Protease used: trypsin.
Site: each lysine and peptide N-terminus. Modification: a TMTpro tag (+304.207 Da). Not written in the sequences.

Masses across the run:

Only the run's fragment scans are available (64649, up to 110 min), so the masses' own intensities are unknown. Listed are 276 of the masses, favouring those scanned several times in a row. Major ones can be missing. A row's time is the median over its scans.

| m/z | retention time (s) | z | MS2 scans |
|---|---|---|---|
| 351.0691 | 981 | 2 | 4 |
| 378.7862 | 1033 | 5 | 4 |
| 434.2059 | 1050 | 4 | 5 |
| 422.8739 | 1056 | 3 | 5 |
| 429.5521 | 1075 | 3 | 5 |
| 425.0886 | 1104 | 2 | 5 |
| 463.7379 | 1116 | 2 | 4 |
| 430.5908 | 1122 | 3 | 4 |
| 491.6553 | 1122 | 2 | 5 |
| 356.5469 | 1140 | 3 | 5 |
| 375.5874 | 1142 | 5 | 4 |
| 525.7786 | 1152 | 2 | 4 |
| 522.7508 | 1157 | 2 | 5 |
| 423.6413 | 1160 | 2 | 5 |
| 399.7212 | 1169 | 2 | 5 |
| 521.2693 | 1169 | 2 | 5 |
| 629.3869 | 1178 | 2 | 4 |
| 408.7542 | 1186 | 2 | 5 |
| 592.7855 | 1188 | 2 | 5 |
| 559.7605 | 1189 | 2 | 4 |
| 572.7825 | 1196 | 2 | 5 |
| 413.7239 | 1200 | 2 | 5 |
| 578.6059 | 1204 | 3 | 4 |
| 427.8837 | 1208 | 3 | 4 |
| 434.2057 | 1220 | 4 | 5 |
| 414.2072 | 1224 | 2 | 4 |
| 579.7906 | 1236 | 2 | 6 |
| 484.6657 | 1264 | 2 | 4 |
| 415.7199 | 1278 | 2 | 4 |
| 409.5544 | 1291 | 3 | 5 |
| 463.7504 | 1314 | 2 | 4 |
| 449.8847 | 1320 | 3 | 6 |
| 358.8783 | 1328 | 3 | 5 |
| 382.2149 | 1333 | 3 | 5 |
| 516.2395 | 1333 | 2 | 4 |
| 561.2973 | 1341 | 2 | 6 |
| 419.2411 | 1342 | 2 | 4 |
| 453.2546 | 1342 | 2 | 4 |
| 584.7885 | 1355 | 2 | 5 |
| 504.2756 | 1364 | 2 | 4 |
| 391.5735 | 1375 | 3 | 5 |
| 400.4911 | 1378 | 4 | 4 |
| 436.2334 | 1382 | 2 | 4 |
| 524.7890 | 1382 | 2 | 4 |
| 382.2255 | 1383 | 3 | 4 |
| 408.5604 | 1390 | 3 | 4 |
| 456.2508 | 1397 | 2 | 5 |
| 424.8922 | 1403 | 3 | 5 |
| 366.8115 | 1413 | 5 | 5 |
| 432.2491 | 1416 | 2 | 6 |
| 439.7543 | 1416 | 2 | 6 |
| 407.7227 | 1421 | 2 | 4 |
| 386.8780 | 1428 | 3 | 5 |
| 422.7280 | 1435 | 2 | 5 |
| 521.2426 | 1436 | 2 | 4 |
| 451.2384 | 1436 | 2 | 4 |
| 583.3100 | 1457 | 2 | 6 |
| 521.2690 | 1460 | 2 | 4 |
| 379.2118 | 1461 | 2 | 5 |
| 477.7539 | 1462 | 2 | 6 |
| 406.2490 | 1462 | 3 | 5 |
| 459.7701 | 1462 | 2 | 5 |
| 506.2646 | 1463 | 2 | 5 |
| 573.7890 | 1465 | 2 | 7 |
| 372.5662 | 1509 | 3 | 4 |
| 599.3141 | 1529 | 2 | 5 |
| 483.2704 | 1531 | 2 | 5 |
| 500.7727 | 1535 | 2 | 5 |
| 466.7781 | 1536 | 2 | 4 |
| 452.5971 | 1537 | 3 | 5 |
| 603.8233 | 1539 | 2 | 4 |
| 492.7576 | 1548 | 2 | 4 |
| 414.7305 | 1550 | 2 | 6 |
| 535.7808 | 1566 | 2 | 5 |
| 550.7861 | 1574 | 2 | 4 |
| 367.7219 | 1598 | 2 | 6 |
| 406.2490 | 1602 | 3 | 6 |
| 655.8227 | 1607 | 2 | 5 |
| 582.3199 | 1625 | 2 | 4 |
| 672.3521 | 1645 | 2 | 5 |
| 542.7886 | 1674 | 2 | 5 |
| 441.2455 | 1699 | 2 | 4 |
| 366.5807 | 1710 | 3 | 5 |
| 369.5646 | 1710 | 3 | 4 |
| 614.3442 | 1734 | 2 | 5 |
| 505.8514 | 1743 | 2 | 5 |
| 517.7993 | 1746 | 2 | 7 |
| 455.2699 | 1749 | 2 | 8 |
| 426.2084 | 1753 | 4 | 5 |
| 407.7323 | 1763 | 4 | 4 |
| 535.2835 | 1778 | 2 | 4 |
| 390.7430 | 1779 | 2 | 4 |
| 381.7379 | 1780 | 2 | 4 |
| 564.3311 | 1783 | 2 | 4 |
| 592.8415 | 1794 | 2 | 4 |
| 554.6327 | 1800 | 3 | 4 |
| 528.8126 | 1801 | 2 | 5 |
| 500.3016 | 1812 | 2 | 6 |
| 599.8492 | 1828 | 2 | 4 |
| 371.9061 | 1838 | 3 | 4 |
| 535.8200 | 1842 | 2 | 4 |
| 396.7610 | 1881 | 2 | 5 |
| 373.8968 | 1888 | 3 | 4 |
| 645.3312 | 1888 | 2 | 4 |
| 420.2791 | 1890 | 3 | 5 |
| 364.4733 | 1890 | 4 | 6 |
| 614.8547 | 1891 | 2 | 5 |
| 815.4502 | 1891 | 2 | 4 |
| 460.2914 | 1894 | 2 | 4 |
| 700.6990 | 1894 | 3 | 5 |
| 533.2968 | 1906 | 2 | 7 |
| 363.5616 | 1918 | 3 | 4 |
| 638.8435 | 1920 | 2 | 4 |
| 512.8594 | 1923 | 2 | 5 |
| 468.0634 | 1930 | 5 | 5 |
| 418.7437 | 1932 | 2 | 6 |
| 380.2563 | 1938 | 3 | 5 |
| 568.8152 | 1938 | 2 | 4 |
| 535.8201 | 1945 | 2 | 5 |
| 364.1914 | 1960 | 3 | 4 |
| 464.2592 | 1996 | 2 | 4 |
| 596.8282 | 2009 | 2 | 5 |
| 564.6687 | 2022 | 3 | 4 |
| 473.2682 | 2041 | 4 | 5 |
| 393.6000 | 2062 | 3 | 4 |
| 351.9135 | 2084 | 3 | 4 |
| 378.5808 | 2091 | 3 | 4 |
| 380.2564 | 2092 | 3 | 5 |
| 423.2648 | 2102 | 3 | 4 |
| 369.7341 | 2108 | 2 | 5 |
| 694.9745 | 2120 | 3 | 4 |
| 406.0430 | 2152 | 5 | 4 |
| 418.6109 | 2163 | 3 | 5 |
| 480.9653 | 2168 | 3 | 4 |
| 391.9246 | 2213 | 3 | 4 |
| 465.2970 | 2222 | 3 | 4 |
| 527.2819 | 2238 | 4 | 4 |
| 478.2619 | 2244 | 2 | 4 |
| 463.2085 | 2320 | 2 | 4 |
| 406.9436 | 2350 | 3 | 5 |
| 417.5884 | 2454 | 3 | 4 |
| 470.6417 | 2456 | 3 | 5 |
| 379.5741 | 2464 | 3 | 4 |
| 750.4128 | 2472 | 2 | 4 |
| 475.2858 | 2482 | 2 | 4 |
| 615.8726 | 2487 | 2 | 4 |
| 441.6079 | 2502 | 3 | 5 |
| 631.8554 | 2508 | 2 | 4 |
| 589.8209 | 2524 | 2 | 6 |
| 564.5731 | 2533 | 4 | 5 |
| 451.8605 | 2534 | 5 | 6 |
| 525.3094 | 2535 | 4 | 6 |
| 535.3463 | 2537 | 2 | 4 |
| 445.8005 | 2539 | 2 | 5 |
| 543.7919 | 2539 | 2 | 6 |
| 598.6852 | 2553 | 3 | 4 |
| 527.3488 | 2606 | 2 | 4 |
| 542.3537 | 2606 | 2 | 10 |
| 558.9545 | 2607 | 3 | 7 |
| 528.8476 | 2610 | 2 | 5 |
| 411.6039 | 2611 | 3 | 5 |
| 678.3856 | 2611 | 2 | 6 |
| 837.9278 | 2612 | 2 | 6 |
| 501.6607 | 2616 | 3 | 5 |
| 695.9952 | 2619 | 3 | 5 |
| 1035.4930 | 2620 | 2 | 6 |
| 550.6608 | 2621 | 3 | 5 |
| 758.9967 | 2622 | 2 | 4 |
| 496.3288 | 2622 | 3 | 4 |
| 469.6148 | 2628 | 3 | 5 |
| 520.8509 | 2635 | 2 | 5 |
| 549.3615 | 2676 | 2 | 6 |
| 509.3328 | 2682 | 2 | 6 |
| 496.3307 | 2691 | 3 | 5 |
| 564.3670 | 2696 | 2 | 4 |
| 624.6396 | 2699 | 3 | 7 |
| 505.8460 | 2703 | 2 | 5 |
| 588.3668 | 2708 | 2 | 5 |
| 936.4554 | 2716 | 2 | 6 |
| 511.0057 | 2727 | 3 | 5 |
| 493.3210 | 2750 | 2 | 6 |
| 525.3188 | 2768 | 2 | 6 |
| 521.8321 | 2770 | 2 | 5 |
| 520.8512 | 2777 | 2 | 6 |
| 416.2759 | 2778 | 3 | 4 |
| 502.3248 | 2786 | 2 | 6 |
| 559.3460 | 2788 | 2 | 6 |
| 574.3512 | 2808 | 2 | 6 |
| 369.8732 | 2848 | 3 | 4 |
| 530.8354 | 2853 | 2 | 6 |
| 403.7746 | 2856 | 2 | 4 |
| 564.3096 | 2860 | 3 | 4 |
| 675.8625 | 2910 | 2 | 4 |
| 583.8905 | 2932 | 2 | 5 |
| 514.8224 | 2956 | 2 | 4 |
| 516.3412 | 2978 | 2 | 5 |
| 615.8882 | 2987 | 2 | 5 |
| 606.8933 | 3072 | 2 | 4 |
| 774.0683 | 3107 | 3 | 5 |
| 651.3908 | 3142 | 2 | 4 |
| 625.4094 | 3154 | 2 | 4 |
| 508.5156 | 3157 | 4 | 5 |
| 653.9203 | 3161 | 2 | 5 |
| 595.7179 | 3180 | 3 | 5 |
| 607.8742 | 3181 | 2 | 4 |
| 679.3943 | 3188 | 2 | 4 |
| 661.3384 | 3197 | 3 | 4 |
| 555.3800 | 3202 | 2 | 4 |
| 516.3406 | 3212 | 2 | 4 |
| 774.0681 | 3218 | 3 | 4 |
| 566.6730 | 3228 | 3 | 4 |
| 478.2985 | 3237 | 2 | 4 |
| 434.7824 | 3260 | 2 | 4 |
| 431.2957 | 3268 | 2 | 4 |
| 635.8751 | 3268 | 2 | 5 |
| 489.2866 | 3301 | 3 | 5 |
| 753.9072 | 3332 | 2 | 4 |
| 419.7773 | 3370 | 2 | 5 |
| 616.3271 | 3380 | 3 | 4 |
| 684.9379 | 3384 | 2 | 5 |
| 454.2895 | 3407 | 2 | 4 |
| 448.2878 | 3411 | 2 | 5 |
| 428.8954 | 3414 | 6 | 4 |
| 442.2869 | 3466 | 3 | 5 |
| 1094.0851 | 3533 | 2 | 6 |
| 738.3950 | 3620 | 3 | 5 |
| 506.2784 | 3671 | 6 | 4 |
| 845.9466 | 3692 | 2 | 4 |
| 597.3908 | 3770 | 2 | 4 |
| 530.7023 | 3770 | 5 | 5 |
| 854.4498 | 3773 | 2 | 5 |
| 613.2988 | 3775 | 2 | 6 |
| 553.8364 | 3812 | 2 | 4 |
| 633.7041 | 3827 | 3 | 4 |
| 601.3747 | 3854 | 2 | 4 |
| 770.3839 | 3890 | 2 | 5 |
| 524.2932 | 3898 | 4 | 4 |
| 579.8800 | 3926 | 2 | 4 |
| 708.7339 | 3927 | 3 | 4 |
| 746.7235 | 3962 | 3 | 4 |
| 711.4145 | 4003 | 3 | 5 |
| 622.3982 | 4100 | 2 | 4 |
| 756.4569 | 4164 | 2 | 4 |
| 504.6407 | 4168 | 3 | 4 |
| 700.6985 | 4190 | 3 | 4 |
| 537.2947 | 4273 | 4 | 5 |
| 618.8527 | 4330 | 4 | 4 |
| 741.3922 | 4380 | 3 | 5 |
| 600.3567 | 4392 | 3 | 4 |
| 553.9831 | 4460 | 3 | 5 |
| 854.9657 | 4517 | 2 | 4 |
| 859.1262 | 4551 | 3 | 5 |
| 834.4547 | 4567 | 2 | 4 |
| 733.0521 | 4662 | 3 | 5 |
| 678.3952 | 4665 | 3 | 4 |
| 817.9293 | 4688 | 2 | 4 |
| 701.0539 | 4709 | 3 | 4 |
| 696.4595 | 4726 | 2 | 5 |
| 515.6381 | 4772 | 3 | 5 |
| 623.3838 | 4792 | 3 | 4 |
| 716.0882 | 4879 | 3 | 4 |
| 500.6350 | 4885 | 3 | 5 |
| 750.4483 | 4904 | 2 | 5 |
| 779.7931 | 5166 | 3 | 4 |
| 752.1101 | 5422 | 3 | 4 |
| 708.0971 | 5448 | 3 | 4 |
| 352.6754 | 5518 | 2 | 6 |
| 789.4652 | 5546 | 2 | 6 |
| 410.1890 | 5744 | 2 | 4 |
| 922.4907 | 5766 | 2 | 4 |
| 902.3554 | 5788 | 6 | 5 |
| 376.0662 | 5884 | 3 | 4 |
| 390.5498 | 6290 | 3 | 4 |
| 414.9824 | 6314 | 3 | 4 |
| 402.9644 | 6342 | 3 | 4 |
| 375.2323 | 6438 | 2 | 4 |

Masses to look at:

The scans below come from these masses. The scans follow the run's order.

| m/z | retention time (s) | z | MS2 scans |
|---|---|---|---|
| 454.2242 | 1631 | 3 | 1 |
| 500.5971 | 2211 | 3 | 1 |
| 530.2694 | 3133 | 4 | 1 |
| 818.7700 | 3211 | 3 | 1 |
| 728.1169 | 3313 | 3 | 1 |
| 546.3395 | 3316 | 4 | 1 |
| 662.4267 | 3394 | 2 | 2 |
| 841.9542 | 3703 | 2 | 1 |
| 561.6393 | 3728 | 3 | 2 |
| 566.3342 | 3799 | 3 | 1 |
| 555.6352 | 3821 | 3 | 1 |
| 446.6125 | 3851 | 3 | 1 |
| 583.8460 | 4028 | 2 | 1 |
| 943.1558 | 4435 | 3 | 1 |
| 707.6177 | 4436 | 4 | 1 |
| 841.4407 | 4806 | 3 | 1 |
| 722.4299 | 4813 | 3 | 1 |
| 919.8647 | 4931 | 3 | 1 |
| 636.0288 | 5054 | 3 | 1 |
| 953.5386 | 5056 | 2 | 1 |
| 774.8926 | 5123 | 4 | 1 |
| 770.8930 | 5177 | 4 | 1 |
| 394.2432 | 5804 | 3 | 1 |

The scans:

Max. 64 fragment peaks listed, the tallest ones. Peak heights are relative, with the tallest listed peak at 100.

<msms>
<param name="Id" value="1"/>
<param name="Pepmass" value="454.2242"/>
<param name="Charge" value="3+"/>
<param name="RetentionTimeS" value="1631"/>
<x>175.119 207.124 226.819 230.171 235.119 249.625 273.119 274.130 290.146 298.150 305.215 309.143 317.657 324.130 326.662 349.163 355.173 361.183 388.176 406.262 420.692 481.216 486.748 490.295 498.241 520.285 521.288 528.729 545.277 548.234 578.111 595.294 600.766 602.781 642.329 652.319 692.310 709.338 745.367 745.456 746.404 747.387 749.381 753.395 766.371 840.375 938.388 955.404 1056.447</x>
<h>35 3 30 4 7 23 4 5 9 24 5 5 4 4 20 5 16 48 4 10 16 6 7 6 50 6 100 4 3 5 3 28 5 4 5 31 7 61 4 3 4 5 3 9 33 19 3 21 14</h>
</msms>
Proposed peptides:
#1 TDMGGPHADR: very high
Peak labels: y1 175.119, int PH-CO 207.124, int PH 235.119, y4^2 249.625, y2-NH3 273.119, y2 290.146, y5^2 298.150, cleaved tag 305.215, y6-H2O^2 317.657, int HAD 324.130, y6^2 326.662, int GGPH 349.163, y7^2 355.173, y3 361.183, b1 406.262, y8^2 420.692, y4-NH3 481.216, y4 498.241, b2 521.288, y5 595.294, y7-NH3 692.310, b5 766.371, y8 840.375, y9 955.404

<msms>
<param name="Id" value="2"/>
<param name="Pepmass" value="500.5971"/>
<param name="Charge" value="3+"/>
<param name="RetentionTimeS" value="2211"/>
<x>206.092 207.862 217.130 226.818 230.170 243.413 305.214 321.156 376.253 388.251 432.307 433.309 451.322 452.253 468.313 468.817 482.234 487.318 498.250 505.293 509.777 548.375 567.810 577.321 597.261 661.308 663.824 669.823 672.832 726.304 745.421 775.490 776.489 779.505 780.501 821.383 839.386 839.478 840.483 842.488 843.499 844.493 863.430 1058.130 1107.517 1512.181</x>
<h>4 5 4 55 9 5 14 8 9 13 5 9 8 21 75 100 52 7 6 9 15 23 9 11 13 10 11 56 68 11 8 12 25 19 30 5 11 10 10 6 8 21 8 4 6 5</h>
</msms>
Proposed peptides:
#1 AERLEDGSYR: very high
Peak labels: cleaved tag 305.214, y2-NH3 321.156, b1 376.253, y4 482.234, y8^2 498.250, b2 505.293, b6^2 509.777, y5 597.261, y6 726.304, y7-H2O 821.383, y7 839.386

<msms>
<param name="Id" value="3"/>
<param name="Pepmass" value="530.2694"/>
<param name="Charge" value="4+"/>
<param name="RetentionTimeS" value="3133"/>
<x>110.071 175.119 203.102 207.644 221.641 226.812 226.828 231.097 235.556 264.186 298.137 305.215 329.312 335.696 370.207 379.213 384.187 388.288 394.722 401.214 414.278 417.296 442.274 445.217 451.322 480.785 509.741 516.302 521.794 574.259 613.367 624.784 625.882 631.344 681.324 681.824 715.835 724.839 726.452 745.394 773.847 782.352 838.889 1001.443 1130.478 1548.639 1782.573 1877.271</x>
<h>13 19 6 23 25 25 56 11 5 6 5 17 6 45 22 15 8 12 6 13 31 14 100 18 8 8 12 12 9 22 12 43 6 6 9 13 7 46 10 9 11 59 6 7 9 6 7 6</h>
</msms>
Proposed peptides:
#1 HIDSLTEEEENWRR: very high
Peak labels: H immonium 110.071, y1 175.119, int TE-CO 203.102, b1^2 221.641, int TE 231.097, cleaved tag 305.215, b3^2 335.696, b4-H2O^2 370.207, b4^2 379.213, a1 414.278, b1 442.274, y6^2 445.217, y7^2 509.741, y8^2 574.259, y9^2 624.784, y4 631.344, y10^2 681.324, y10^2 13C 681.824, y11-H2O^2 715.835, y11^2 724.839, y12-NH3^2 773.847, y12^2 782.352, y13^2 838.889, y7-NH3 1001.443, y8-NH3 1130.478

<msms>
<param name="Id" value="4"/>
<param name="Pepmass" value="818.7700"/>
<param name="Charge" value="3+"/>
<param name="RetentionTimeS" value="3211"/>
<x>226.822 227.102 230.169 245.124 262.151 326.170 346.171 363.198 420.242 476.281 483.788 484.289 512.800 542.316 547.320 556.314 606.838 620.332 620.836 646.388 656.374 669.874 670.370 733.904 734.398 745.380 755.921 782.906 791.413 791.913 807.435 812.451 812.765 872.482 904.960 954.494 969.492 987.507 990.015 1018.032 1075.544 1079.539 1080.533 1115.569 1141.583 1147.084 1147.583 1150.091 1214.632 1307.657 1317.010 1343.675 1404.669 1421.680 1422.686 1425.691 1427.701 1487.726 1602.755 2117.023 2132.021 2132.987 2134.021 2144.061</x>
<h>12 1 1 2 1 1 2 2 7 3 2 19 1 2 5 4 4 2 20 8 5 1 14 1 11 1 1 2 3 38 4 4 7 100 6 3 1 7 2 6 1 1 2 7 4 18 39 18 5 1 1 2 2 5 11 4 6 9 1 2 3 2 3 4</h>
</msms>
Proposed peptides:
#1 DKDGSEVQDPEVALTSR: very high
Peak labels: int PE 227.102, y2-NH3 245.124, y2 262.151, int PEV 326.170, y3-NH3 346.171, y3 363.198, b1 420.242, y4 476.281, b3^2 484.289, b4^2 512.800, y5 547.320, b5^2 556.314, b6^2 620.836, y6 646.388, b7^2 670.370, b8^2 734.398, b9-H2O^2 782.906, b9^2 791.913, precursor-H2O^3 812.765, y8 872.482, b11^2 904.960, b12^2 954.494, y9-H2O 969.492, y9 987.507, b13^2 990.015, y16^2 1018.032, y10 1115.569, y11 1214.632, y12 1343.675, y14 1487.726, y15 1602.755

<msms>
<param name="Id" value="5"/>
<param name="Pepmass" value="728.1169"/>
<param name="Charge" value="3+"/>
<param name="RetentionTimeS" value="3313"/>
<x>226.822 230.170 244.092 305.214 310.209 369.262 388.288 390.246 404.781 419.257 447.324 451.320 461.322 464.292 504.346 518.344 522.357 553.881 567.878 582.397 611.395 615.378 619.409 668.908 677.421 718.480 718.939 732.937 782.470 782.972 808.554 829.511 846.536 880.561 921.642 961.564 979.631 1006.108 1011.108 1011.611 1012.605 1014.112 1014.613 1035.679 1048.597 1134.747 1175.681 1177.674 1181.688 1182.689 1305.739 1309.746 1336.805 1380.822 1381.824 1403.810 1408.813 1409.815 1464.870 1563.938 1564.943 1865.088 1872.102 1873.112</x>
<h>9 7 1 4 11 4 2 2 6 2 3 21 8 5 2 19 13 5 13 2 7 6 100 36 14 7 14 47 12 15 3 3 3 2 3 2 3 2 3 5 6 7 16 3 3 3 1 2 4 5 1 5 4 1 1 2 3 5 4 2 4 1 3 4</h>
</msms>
Proposed peptides:
#1 KAINVSDQVPAK: very high
Peak labels: int DQ 244.092, cleaved tag 305.214, y3^2 310.209, b1^2 369.262, b2^2 404.781, y1 451.320, b3^2 461.322, y2-H2O 504.346, b4^2 518.344, y2 522.357, b5^2 567.878, b6^2 611.395, y3 619.409, b7^2 668.908, y4 718.480, b8^2 732.937, b9^2 782.470, b9^2 13C 782.972, b2 808.554, y5-NH3 829.511, y5 846.536, b3 921.642, y6 961.564, b4 1035.679, y7 1048.597, b5 1134.747, b7 1336.805, b8 1464.870, b9 1563.938, b9 13C 1564.943

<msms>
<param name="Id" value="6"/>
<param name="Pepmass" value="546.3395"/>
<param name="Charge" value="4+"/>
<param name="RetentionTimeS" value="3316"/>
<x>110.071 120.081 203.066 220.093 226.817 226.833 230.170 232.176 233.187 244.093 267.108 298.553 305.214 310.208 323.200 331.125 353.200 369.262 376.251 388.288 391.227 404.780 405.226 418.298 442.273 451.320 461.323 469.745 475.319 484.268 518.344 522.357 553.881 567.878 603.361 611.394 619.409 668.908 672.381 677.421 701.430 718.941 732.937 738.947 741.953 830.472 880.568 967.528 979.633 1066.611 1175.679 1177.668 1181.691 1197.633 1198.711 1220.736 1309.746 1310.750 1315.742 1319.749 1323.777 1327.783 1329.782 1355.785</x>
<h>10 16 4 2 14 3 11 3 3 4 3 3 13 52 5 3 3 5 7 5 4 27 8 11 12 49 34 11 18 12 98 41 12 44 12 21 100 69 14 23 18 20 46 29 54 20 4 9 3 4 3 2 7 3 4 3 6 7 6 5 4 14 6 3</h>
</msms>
Same neutral mass as scan 5, in a different charge state and at about the same time. Recurring here: that scan's b5^2, b6^2, b7^2, b8^2, y1, y2, y3 and y3^2.
Proposed peptides:
#1 KAINVSDQVPAK: very high
Peak labels: int SD 203.066, int DQ 244.093, cleaved tag 305.214, y3^2 310.208, int SDQ 331.125, b1^2 369.262, b2^2 404.780, y1 451.320, b3^2 461.323, b4^2 518.344, y2 522.357, b5^2 567.878, b6^2 611.394, y3 619.409, b7^2 668.908, b8^2 732.937
Probable second peptide in the scan: HMVHELVSNLR, 3+, precursor 546.97. Ions: b3 672.381, y6 701.430, y7 830.472, y8 967.528, y10 1197.633

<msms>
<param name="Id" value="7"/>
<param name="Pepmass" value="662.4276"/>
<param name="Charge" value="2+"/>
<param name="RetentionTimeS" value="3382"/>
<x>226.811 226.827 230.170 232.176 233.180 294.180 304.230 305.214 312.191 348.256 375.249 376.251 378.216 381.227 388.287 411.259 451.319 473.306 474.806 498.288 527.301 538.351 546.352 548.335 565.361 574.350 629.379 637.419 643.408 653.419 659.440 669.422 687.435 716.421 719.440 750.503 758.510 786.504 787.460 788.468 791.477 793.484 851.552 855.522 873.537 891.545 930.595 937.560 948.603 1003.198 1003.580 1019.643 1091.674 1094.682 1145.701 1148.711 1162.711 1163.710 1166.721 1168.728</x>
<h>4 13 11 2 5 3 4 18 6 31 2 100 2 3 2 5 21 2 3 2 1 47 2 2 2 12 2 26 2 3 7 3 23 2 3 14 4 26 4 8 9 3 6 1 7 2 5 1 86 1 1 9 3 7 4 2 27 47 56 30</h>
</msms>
Proposed peptides:
#1 APTLVSK: very high
Peak labels: int PTL-H2O 294.180, cleaved tag 305.214, int PTL 312.191, a1 348.256, b1 376.251, int PTLV 411.259, y1 451.319, b2 473.306, y6^2 474.806, int PTLVS 498.288, y2 538.351, a3 546.352, b3 574.350, y3 637.419, precursor-H2O^2 653.419, a4 659.440, b4-H2O 669.422, b4 687.435, y4 750.503, a5 758.510, b5 786.504, y5 851.552, b6-H2O 855.522, b6 873.537, y6-H2O 930.595, y6 948.603

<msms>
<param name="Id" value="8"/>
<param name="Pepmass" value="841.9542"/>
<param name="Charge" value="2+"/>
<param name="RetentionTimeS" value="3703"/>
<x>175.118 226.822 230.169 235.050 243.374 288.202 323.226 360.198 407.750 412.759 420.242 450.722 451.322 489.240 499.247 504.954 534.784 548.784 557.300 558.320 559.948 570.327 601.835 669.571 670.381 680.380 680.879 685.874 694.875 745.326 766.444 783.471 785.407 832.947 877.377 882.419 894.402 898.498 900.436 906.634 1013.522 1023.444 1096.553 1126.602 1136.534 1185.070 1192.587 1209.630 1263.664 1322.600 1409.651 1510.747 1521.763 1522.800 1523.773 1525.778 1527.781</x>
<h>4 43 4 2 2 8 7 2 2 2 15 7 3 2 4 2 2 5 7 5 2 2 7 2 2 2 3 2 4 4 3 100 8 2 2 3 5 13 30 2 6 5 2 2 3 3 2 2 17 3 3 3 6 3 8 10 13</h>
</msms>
Proposed peptides:
#1 DHLDDPVIGELR: very high
Peak labels: y1 175.118, y2 288.202, b1 420.242, b6^2 499.247, b7^2 548.784, b2 557.300, y5-NH3 570.327, b3 670.381, y7-NH3 766.444, y7 783.471, b4 785.407, precursor-H2O^2 832.947, b5-H2O 882.419, y8 898.498, b5 900.436, y9 1013.522, b7 1096.553, y10 1126.602, b8 1209.630, y11 1263.664

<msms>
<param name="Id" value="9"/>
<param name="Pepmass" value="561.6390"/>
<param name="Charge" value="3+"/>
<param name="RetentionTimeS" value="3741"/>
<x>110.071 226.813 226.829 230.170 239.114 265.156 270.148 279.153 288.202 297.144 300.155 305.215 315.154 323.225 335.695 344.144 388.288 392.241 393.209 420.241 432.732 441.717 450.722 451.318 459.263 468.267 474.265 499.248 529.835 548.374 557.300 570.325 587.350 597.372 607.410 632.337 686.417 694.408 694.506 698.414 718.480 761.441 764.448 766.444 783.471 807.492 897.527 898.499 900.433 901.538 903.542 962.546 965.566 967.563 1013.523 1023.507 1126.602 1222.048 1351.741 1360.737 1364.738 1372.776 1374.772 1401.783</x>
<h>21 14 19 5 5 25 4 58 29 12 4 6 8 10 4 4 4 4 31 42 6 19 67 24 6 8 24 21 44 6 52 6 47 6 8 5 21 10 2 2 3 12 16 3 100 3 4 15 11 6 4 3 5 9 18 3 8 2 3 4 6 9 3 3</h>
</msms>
The same neutral mass as scan 8, in a different charge state. Shared peaks include that scan's b2, b5, b6^2, y2, y7, y8, y9 and y10.
Proposed peptides:
#1 DHLDDPVIGELR: very high
Peak labels: H immonium 110.071, b2-H2O^2 270.148, b2^2 279.153, y2 288.202, int IGE 300.155, cleaved tag 305.215, b3^2 335.695, int LDD 344.144, y7^2 392.241, b4^2 393.209, b1 420.241, b5-H2O^2 441.717, b5^2 450.722, y4 474.265, b6^2 499.248, b2 557.300, y5-NH3 570.325, y5 587.350, y11^2 632.337, y6 686.417, y7-NH3 766.444, y7 783.471, y8 898.499, b5 900.433, y9 1013.523, y10 1126.602

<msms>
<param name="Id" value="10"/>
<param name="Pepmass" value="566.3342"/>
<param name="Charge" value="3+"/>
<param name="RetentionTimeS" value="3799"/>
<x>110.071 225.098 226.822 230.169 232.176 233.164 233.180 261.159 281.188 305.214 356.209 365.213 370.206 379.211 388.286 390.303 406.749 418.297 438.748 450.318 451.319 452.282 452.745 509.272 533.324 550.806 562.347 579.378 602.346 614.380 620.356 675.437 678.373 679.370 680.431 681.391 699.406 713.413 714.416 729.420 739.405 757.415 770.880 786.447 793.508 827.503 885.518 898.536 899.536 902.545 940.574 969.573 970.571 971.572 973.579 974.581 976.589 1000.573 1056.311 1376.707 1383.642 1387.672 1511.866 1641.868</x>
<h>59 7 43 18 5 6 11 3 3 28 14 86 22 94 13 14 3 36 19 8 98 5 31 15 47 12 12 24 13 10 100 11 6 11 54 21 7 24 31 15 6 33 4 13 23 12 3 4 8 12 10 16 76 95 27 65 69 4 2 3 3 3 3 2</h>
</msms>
Proposed peptides:
#1 LDSHFLTQK: very high
Peak labels: H immonium 110.071, int SH 225.098, int FL-CO 233.164, int FL 261.159, cleaved tag 305.214, b4-H2O^2 370.206, b4^2 379.211, a1 390.303, b1 418.297, y1 451.319, b5^2 452.745, b2 533.324, b7-H2O^2 550.806, y2-NH3 562.347, y2 579.378, b3-H2O 602.346, b3 620.356, y3 680.431, a4 729.420, b4-H2O 739.405, b4 757.415, y4 793.508, y5 940.574

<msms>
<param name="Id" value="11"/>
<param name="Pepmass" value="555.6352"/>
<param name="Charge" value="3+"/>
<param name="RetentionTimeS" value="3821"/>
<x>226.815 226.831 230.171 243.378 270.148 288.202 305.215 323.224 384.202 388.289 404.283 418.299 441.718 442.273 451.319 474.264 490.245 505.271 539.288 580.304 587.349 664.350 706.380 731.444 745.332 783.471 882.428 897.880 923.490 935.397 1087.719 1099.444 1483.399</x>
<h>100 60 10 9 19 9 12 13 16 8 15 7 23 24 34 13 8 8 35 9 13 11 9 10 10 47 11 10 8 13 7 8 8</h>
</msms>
Against scan 8, this peptide measures about 18.01 Da lighter. Recurring here: scan 8's y2 and y7. Shifted by that mass, divided by the ion's charge: scan 8's b2 to 539.288, b5 to 882.428, b6^2 to 490.245.
Proposed peptides:
#1 D(-h2o)HLDDPVIGELR: high
Peak labels: b2^2 270.148, y2 288.202, cleaved tag 305.215, b4^2 384.202, b5^2 441.718, y4 474.264, b6^2 490.245, b2 539.288, y5 587.349, y7 783.471, b5 882.428

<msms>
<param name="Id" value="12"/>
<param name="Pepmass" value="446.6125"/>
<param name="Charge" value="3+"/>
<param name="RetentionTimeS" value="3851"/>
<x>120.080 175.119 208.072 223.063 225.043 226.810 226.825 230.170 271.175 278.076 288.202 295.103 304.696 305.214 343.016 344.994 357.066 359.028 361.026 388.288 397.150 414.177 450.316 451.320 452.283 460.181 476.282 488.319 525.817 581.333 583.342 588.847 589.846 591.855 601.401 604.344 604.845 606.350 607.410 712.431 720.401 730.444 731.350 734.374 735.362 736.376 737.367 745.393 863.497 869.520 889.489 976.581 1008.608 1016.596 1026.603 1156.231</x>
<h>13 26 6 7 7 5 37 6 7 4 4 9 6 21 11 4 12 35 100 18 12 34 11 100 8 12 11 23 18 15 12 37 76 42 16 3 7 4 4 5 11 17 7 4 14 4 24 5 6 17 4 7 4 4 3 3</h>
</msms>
Proposed peptides:
#1 FRELTVLR: very high
Peak labels: F immonium 120.080, y1 175.119, y2-NH3 271.175, y2 288.202, b2^2 304.696, cleaved tag 305.214, b1 452.283, b5^2 476.282, y4 488.319, b6^2 525.817, y5 601.401, y6-H2O 712.431, b3-NH3 720.401, y6 730.444, y7-NH3 869.520

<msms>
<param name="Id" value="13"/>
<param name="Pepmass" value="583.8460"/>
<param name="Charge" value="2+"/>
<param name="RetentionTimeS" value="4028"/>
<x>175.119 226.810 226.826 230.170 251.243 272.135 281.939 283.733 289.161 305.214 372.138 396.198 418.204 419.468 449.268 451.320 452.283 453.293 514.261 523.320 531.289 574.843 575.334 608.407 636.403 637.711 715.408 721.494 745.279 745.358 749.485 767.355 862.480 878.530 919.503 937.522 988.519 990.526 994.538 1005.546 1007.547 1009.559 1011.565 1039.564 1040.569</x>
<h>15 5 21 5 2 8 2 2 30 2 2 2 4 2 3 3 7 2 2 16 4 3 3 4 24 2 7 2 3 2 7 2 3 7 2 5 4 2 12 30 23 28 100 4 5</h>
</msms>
Proposed peptides:
#1 FALIENR: very high
Peak labels: y1 175.119, y2-NH3 272.135, y2 289.161, cleaved tag 305.214, y3 418.204, b1 452.283, y4-NH3 514.261, b2 523.320, y4 531.289, precursor-H2O^2 574.843, precursor-NH3^2 575.334, a3 608.407, b3 636.403, y6 715.408, a4 721.494, b4 749.485, b5 878.530

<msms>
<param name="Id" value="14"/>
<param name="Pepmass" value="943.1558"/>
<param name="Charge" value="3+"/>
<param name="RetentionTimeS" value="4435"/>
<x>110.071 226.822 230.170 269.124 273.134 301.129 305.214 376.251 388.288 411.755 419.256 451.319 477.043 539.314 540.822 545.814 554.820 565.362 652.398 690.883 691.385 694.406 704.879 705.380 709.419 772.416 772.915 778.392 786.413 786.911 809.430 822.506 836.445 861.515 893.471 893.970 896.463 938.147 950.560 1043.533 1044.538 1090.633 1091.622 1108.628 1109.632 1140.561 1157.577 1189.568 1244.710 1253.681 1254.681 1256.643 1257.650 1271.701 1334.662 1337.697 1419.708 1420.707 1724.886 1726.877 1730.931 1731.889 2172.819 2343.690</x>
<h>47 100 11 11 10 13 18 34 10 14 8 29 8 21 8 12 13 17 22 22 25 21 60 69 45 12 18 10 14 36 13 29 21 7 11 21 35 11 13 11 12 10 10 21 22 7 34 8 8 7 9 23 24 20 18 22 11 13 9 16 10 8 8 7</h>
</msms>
Proposed peptides:
#1 AYLGLQGTYHYVNFSDENK: high
Peak labels: H immonium 110.071, int YH-CO 273.134, int YH 301.129, cleaved tag 305.214, b1 376.251, y1 451.319, b2 539.314, y2 565.362, b3 652.398, y3 694.406, b10^2 704.879, b10^2 13C 705.380, b4 709.419, b11^2 786.413, y4 809.430, b5 822.506, y5 896.463, b6 950.560, y6 1043.533, y6 13C 1044.538, b8 1108.628, b8 13C 1109.632, y7 1157.577, b9-H2O 1253.681, b9-H2O 13C 1254.681, y8 1256.643, y8 13C 1257.650, b9 1271.701, y9 1419.708, y9 13C 1420.707

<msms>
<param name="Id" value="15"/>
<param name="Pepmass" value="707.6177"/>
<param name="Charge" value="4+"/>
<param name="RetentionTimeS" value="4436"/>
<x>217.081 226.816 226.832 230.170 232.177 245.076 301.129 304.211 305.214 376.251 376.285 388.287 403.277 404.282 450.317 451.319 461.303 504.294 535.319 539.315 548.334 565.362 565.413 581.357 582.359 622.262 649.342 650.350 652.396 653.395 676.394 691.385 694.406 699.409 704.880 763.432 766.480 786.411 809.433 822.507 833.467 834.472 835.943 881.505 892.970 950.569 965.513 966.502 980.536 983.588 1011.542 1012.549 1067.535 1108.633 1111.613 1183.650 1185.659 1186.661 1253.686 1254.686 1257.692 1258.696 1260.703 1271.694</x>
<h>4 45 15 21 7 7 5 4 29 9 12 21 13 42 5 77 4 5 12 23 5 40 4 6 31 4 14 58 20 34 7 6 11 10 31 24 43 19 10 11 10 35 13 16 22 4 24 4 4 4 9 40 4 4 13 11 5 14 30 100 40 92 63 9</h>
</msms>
Same neutral mass as scan 14, in a different charge state and at about the same time. The peaks in common include that scan's b8, b9, b10^2, b11^2, y1, y2, y3 and y4.
Proposed peptides:
#1 AYLGLQGTYHYVNFSDENK: high
Peak labels: cleaved tag 305.214, b1 376.251, y1 451.319, b2 539.315, y2-NH3 548.334, y2 565.362, b3 652.396, y3-H2O 676.394, y3 694.406, b10^2 704.880, b11^2 786.411, y4 809.433, b5 822.507, b12^2 835.943, b13^2 892.970, b6 950.569, b14^2 966.502, b16^2 1067.535, b8 1108.633, b9-H2O 1253.686, b9 1271.694
Probable second peptide in the scan: VMDLAMK, 2+, precursor 708.41. Ions: b2 535.319, y2 582.359, b3 650.350, y3 653.395, b4 763.432, y4 766.480, b5 834.472, y5 881.505, b6 965.513, y6 1012.549

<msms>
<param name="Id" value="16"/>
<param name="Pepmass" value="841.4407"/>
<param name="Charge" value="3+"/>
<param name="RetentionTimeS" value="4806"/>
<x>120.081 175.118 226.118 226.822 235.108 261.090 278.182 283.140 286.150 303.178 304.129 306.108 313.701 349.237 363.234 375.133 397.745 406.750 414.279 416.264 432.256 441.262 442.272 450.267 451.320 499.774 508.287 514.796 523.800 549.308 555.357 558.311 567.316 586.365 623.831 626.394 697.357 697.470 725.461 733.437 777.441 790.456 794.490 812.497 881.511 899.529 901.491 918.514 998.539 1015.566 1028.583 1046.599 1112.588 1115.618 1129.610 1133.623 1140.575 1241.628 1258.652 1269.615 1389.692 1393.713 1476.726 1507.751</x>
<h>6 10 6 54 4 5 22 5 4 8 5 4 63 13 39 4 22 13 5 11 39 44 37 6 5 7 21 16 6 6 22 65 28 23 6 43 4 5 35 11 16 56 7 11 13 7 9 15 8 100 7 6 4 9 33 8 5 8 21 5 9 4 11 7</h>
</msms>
Proposed peptides:
#1 HLAVSSFSMENPQGFGLLQR: very high
Peak labels: F immonium 120.081, y1 175.118, int PQ 226.118, int SF 235.108, int ME 261.090, b2^2 278.182, int PQG 283.140, y2-NH3 286.150, y2 303.178, b3^2 313.701, b4^2 363.234, int MEN 375.133, b5-H2O^2 397.745, b5^2 406.750, a1 414.279, y3 416.264, b6-H2O^2 441.262, b1 442.272, b6^2 450.267, y9-NH3^2 499.774, y9^2 508.287, b7-H2O^2 514.796, b7^2 523.800, b2 555.357, b8-H2O^2 558.311, b8^2 567.316, y5 586.365, b9-H2O^2 623.831, b3 626.394, b10^2 697.357, a4 697.470, b4 725.461, y6 733.437, y7 790.456, b5-H2O 794.490, b5 812.497, b6-H2O 881.511, b6 899.529, y8-NH3 901.491, y8 918.514, y9-NH3 998.539, y9 1015.566, b7-H2O 1028.583, b7 1046.599, y10-NH3 1112.588, b8-H2O 1115.618, y10 1129.610, b8 1133.623, y11-NH3 1241.628, y11 1258.652, y12 1389.692, b10 1393.713, y13 1476.726, b11 1507.751

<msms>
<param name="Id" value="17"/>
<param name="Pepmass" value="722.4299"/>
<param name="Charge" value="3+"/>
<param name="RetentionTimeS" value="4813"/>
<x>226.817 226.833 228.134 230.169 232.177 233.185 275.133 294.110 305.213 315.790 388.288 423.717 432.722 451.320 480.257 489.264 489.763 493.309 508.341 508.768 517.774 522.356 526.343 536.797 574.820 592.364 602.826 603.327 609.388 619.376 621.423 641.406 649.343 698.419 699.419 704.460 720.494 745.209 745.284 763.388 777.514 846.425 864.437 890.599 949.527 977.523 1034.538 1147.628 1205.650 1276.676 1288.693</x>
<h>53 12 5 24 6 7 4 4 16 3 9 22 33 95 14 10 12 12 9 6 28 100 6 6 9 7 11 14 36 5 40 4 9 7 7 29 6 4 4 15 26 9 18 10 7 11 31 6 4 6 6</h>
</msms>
Proposed peptides:
#1 GGTENTLGIGALGVVAK: very high
Peak labels: int GIG 228.134, cleaved tag 305.213, y1 451.320, y2 522.356, y3 621.423, b4 649.343, y4 720.494, b5 763.388, y5 777.514, b6-H2O 846.425, b6 864.437, y6 890.599, a7 949.527, b7 977.523, b8 1034.538, b9 1147.628

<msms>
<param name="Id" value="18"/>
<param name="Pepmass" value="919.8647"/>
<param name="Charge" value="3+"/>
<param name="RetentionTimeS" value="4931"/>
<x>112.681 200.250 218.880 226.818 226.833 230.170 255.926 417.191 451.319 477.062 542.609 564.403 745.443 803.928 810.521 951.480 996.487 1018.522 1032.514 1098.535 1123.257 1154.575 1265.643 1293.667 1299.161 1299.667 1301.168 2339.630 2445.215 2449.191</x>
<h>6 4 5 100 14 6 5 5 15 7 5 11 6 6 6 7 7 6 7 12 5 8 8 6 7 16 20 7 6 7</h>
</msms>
Proposed peptides: no peptide assigned

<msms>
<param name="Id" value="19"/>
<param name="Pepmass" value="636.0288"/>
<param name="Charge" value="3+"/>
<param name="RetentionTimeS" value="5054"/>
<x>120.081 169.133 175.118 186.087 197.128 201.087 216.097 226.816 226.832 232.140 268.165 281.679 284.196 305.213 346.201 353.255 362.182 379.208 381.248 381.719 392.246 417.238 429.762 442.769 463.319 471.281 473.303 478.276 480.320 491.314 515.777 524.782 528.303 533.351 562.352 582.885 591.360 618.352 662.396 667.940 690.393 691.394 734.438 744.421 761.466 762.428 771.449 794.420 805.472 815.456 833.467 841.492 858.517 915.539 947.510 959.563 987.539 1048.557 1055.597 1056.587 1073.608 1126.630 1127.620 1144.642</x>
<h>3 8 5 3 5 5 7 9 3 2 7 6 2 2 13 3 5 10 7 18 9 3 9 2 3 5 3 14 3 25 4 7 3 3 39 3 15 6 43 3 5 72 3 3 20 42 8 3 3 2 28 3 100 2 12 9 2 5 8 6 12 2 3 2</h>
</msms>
Proposed peptides:
#1 SVAEAANTPVALVFGR: very high
Peak labels: F immonium 120.081, int PV-CO 169.133, y1 175.118, int AN 186.087, int PV 197.128, int AE 201.087, int NT 216.097, y2 232.140, int PVA 268.165, int VAL 284.196, cleaved tag 305.213, y3-NH3 362.182, y3 379.208, int PVAL 381.248, b1 392.246, y8^2 429.762, a2 463.319, y9-H2O^2 471.281, b2-H2O 473.303, y4 478.276, int PVALV 480.320, b2 491.314, y10-H2O^2 528.303, b3 562.352, y5 591.360, y6 662.396, b4 691.394, a5 734.438, b5-H2O 744.421, y7 761.466, b5 762.428, a6 805.472, b6-H2O 815.456, b6 833.467, y8-NH3 841.492, y8 858.517, b7 947.510, y9 959.563, b8 1048.557, y10-H2O 1055.597, y10-NH3 1056.587, y10 1073.608, y11-H2O 1126.630, y11 1144.642

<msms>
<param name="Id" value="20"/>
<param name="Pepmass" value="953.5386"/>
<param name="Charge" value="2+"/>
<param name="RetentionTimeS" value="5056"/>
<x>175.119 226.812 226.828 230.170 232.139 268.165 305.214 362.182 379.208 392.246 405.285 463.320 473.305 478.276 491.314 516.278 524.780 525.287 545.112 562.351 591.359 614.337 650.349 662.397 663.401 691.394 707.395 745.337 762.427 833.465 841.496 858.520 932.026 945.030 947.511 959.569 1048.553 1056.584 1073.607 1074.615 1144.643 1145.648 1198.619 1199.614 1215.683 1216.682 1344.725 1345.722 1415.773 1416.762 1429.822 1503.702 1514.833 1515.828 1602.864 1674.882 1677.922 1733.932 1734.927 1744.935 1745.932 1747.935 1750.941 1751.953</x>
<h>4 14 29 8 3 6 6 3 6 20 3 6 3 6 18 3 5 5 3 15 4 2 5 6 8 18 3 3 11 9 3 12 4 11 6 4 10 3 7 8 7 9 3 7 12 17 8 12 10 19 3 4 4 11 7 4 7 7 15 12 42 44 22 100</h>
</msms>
The same neutral mass as scan 19, at another charge and at about the same time. Recurring here: scan 19's y3, y4, y5, y6, y8, y9, y10 and y11.
Proposed peptides:
#1 SVAEAANTPVALVFGR: very high
Peak labels: y1 175.119, y2 232.139, int PVA 268.165, cleaved tag 305.214, y3-NH3 362.182, y3 379.208, b1 392.246, a2 463.320, b2-H2O 473.305, y4 478.276, b2 491.314, b3 562.351, y5 591.359, y6 662.397, a4 663.401, b4 691.394, b5 762.427, b6 833.465, y8-NH3 841.496, y8 858.520, precursor-NH3^2 945.030, b7 947.511, y9 959.569, b8 1048.553, y10-NH3 1056.584, y10 1073.607, y10 13C 1074.615, y11 1144.643, y11 13C 1145.648, y12 1215.683, y12 13C 1216.682, y13 1344.725, y13 13C 1345.722, y14 1415.773, y15 1514.833

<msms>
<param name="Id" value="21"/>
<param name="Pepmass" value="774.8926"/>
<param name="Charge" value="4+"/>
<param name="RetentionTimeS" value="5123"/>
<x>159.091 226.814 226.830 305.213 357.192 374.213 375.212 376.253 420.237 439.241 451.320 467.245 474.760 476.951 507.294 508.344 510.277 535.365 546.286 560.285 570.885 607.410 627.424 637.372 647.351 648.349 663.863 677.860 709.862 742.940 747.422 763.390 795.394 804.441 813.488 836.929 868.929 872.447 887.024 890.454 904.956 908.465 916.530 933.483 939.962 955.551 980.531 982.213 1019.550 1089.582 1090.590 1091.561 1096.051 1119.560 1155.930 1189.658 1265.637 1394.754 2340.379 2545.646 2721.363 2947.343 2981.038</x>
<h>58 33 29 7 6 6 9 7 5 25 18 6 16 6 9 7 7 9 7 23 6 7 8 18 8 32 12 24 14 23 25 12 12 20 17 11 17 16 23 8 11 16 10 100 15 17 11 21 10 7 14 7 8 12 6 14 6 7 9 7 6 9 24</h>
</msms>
Proposed peptides:
#1 DVEVGEWVAAFGNPFGHGHSM(ox)TK: very high
Peak labels: W immonium 159.091, cleaved tag 305.213, int WVA 357.192, b1 420.237, y1 451.320, b3 648.349, y10-CH4SO^2 677.860, y10^2 709.862, b4 747.422, y12-CH4SO^2 763.390, y12^2 795.394, b5 804.441, y13-CH4SO^2 836.929, y13^2 868.929, b6 933.483, y15^2 939.962, a7 1091.561, b7 1119.560

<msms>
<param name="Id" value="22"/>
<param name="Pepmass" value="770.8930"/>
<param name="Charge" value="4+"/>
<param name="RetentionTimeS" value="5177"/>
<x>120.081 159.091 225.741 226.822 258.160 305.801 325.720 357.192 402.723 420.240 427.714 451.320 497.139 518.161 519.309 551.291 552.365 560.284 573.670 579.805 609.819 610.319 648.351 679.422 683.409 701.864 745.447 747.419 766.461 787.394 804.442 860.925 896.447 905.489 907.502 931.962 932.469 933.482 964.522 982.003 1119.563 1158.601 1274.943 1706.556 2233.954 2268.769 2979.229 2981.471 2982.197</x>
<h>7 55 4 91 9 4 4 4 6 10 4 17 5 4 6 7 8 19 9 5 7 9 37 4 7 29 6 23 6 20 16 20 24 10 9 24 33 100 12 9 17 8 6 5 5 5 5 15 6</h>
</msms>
Relative to scan 21, this peptide measures about 16.00 Da lighter. Shared peaks include that scan's b1, b3, b4, b5, b6, b7 and y1. Shifted by that mass, divided by the ion's charge: that scan's y10^2 to 701.864, y12^2 to 787.394, y13^2 to 860.925, y15^2 to 931.962.
Proposed peptides:
#1 DVEVGEWVAAFGNPFGHGHSMTK: very high
Peak labels: F immonium 120.081, W immonium 159.091, int WVA 357.192, b1 420.240, y1 451.320, b2 519.309, y7^2 551.291, y2 552.365, y8^2 579.805, b3 648.351, y3 683.409, y10^2 701.864, b4 747.419, y12^2 787.394, b5 804.442, y13^2 860.925, y14^2 896.447, a6 905.489, y5 907.502, y15^2 931.962, y15^2 13C 932.469, b6 933.482, y6 964.522, b7 1119.563, y8 1158.601

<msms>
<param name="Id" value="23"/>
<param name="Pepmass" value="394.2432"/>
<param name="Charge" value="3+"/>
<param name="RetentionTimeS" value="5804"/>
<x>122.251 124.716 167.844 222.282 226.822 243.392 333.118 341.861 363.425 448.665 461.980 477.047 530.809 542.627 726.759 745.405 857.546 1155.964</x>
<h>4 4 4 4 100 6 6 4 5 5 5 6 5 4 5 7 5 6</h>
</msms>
Proposed peptides: unknown

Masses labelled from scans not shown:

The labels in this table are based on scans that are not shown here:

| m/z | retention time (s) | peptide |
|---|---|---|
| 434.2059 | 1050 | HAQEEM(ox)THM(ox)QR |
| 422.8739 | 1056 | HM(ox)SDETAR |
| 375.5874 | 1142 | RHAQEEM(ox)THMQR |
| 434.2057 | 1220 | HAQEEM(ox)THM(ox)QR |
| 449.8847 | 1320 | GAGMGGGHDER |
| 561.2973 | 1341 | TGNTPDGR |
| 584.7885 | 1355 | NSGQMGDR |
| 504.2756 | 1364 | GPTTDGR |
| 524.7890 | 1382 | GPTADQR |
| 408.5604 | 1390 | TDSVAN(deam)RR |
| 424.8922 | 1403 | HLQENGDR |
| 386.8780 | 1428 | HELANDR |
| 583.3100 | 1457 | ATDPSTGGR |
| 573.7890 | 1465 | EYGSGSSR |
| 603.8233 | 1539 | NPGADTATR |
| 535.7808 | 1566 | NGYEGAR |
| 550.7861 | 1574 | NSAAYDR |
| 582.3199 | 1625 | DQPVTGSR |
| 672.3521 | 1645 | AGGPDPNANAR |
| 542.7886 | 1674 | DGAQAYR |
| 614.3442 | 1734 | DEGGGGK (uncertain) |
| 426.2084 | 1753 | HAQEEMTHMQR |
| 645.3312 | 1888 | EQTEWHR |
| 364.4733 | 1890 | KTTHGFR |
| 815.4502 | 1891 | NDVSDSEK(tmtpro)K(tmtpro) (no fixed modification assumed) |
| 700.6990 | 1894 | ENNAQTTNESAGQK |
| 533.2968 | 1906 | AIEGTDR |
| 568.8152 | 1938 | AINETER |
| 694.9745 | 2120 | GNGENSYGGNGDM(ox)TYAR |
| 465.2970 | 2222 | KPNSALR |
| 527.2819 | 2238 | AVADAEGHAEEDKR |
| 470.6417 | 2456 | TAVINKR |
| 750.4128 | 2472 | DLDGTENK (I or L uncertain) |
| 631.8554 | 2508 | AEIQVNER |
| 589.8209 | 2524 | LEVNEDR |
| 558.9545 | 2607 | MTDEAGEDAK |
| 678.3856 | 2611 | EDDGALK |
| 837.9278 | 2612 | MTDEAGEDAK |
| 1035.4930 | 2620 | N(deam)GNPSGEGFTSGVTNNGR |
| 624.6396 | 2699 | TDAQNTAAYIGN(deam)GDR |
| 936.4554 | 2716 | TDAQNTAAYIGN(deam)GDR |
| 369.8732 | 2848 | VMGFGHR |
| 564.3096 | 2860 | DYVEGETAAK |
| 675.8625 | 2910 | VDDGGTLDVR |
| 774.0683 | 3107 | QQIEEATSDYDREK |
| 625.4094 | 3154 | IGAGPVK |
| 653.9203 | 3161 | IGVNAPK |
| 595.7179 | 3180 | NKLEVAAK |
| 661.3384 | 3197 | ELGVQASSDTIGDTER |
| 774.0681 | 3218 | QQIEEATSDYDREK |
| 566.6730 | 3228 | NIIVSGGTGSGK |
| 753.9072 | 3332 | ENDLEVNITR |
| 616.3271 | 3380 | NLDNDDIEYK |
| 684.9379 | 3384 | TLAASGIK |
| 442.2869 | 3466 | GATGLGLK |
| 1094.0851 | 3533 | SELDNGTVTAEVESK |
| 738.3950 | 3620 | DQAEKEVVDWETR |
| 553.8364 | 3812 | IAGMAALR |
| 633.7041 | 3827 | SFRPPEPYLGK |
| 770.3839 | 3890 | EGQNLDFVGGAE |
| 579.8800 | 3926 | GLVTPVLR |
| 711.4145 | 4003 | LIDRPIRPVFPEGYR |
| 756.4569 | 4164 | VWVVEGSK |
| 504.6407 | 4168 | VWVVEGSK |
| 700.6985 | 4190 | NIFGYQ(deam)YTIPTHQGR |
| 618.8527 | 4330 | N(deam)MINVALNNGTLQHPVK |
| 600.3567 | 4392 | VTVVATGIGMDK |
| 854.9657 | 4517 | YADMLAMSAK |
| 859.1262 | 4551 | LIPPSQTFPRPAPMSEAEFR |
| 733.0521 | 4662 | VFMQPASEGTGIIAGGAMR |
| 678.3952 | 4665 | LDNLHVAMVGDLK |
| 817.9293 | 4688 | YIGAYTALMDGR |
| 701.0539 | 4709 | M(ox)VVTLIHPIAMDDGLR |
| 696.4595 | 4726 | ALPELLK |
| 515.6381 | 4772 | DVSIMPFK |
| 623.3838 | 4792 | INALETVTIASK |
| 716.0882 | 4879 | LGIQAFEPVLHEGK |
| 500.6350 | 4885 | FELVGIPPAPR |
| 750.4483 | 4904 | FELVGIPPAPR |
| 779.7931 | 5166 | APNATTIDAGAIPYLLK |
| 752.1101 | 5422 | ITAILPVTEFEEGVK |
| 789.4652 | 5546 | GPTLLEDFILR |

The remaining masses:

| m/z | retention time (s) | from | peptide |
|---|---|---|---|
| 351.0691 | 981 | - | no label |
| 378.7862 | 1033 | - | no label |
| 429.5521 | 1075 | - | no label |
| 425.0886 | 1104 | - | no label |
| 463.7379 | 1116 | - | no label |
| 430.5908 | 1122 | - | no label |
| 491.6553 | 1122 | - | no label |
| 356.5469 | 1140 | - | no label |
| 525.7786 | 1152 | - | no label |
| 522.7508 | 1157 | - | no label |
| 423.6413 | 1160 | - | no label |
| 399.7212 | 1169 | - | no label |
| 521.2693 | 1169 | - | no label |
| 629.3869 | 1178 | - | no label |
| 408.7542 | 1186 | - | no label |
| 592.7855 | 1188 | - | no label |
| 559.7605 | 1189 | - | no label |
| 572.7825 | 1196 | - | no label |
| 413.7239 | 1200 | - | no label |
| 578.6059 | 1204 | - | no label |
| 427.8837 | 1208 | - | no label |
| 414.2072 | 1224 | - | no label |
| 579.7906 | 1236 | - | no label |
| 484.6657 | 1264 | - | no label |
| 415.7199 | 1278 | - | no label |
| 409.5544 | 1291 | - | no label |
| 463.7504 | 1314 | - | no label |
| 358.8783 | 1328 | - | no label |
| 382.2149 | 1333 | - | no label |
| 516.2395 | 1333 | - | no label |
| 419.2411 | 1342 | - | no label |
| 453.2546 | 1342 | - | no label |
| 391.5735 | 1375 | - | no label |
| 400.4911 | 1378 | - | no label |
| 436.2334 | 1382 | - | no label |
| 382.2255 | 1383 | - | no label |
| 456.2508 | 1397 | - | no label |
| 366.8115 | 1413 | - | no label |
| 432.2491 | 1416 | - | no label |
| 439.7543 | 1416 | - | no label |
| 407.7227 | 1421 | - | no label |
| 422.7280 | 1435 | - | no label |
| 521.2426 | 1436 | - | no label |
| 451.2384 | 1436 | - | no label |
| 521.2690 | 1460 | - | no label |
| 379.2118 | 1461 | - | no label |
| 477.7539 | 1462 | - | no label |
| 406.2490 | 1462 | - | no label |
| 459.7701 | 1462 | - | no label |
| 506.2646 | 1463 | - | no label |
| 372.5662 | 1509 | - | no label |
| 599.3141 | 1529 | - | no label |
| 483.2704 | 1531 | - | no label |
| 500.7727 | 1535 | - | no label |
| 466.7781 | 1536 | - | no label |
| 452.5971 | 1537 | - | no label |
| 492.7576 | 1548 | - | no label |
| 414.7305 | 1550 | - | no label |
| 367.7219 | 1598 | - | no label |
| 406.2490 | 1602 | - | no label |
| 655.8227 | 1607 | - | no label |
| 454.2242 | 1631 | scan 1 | TDMGGPHADR |
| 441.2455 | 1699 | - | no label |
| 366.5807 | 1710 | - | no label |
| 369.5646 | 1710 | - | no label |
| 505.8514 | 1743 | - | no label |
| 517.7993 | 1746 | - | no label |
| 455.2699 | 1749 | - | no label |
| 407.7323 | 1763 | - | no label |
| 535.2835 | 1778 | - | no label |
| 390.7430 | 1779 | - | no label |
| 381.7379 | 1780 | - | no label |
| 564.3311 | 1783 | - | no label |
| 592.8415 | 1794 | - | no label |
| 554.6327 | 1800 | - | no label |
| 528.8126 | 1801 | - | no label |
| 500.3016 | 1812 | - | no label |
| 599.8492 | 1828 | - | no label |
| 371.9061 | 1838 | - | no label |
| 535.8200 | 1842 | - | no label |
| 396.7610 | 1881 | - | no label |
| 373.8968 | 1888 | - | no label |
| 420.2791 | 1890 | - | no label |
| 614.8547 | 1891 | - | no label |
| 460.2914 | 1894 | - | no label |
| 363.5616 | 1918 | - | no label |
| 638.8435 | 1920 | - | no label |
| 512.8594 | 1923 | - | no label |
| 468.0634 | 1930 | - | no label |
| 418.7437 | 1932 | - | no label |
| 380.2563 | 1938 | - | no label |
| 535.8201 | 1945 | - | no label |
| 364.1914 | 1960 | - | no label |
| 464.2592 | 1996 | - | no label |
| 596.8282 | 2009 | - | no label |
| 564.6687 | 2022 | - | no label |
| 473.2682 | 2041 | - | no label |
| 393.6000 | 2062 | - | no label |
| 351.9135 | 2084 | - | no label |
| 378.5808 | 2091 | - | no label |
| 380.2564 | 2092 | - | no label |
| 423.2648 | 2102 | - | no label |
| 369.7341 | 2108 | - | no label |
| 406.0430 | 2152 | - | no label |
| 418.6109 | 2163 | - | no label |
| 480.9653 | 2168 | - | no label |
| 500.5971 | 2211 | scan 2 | AERLEDGSYR |
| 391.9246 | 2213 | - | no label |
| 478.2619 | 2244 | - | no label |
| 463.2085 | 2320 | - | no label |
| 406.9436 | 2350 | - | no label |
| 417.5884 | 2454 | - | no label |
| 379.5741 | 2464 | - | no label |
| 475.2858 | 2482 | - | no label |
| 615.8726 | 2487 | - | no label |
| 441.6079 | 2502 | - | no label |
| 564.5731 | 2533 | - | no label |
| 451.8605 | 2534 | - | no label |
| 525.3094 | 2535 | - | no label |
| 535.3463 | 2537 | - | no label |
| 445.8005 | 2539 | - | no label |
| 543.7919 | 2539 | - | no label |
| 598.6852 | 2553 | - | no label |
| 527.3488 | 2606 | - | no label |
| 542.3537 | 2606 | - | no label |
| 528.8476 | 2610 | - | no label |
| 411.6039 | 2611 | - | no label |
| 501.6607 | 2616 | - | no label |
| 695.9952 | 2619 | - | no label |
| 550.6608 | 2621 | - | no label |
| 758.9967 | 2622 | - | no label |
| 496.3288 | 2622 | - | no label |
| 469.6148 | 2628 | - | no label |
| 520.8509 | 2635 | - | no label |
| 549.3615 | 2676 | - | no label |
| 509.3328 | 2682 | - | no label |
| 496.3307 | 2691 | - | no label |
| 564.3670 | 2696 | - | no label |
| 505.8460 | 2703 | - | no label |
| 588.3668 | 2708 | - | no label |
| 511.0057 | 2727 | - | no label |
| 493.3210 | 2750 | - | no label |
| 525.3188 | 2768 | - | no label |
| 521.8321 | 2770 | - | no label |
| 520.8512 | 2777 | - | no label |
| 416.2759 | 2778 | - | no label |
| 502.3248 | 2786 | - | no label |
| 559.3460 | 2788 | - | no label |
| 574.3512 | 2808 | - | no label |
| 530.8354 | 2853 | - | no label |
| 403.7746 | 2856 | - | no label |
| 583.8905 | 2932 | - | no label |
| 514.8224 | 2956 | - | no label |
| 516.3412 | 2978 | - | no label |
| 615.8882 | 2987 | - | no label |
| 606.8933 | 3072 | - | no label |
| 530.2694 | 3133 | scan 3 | HIDSLTEEEENWRR |
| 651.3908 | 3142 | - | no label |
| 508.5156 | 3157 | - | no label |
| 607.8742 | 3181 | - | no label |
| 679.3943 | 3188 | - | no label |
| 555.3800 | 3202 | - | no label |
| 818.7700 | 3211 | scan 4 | DKDGSEVQDPEVALTSR |
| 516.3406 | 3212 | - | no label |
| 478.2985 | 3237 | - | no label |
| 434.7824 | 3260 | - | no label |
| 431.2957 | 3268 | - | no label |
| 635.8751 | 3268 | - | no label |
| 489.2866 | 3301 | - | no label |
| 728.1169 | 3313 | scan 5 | KAINVSDQVPAK |
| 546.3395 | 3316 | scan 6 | KAINVSDQVPAK |
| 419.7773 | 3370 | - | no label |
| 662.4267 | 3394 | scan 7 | APTLVSK |
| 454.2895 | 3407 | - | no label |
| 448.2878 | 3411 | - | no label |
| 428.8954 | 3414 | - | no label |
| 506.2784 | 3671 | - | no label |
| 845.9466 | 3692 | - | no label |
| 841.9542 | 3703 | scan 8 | DHLDDPVIGELR |
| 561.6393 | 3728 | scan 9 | DHLDDPVIGELR |
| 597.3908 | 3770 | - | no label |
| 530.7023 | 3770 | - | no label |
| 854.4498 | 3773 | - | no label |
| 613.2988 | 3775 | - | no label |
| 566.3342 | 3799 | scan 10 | LDSHFLTQK |
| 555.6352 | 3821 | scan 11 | D(-h2o)HLDDPVIGELR |
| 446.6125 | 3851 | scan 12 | FRELTVLR |
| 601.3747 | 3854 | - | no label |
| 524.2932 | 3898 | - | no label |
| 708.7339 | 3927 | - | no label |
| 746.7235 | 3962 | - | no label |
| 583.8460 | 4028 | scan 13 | FALIENR |
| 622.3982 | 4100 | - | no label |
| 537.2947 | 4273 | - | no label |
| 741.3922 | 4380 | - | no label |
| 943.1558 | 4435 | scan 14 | AYLGLQGTYHYVNFSDENK |
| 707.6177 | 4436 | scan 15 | AYLGLQGTYHYVNFSDENK |
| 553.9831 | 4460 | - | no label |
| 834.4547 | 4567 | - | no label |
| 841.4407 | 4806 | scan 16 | HLAVSSFSMENPQGFGLLQR |
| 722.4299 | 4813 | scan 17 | GGTENTLGIGALGVVAK |
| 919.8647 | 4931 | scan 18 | no label |
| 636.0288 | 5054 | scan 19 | SVAEAANTPVALVFGR |
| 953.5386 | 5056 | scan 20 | SVAEAANTPVALVFGR |
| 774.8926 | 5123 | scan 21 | DVEVGEWVAAFGNPFGHGHSM(ox)TK |
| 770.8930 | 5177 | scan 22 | DVEVGEWVAAFGNPFGHGHSMTK |
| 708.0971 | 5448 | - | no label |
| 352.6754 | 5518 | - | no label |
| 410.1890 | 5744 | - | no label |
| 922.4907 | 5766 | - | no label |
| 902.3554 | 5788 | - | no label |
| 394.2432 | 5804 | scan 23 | no label |
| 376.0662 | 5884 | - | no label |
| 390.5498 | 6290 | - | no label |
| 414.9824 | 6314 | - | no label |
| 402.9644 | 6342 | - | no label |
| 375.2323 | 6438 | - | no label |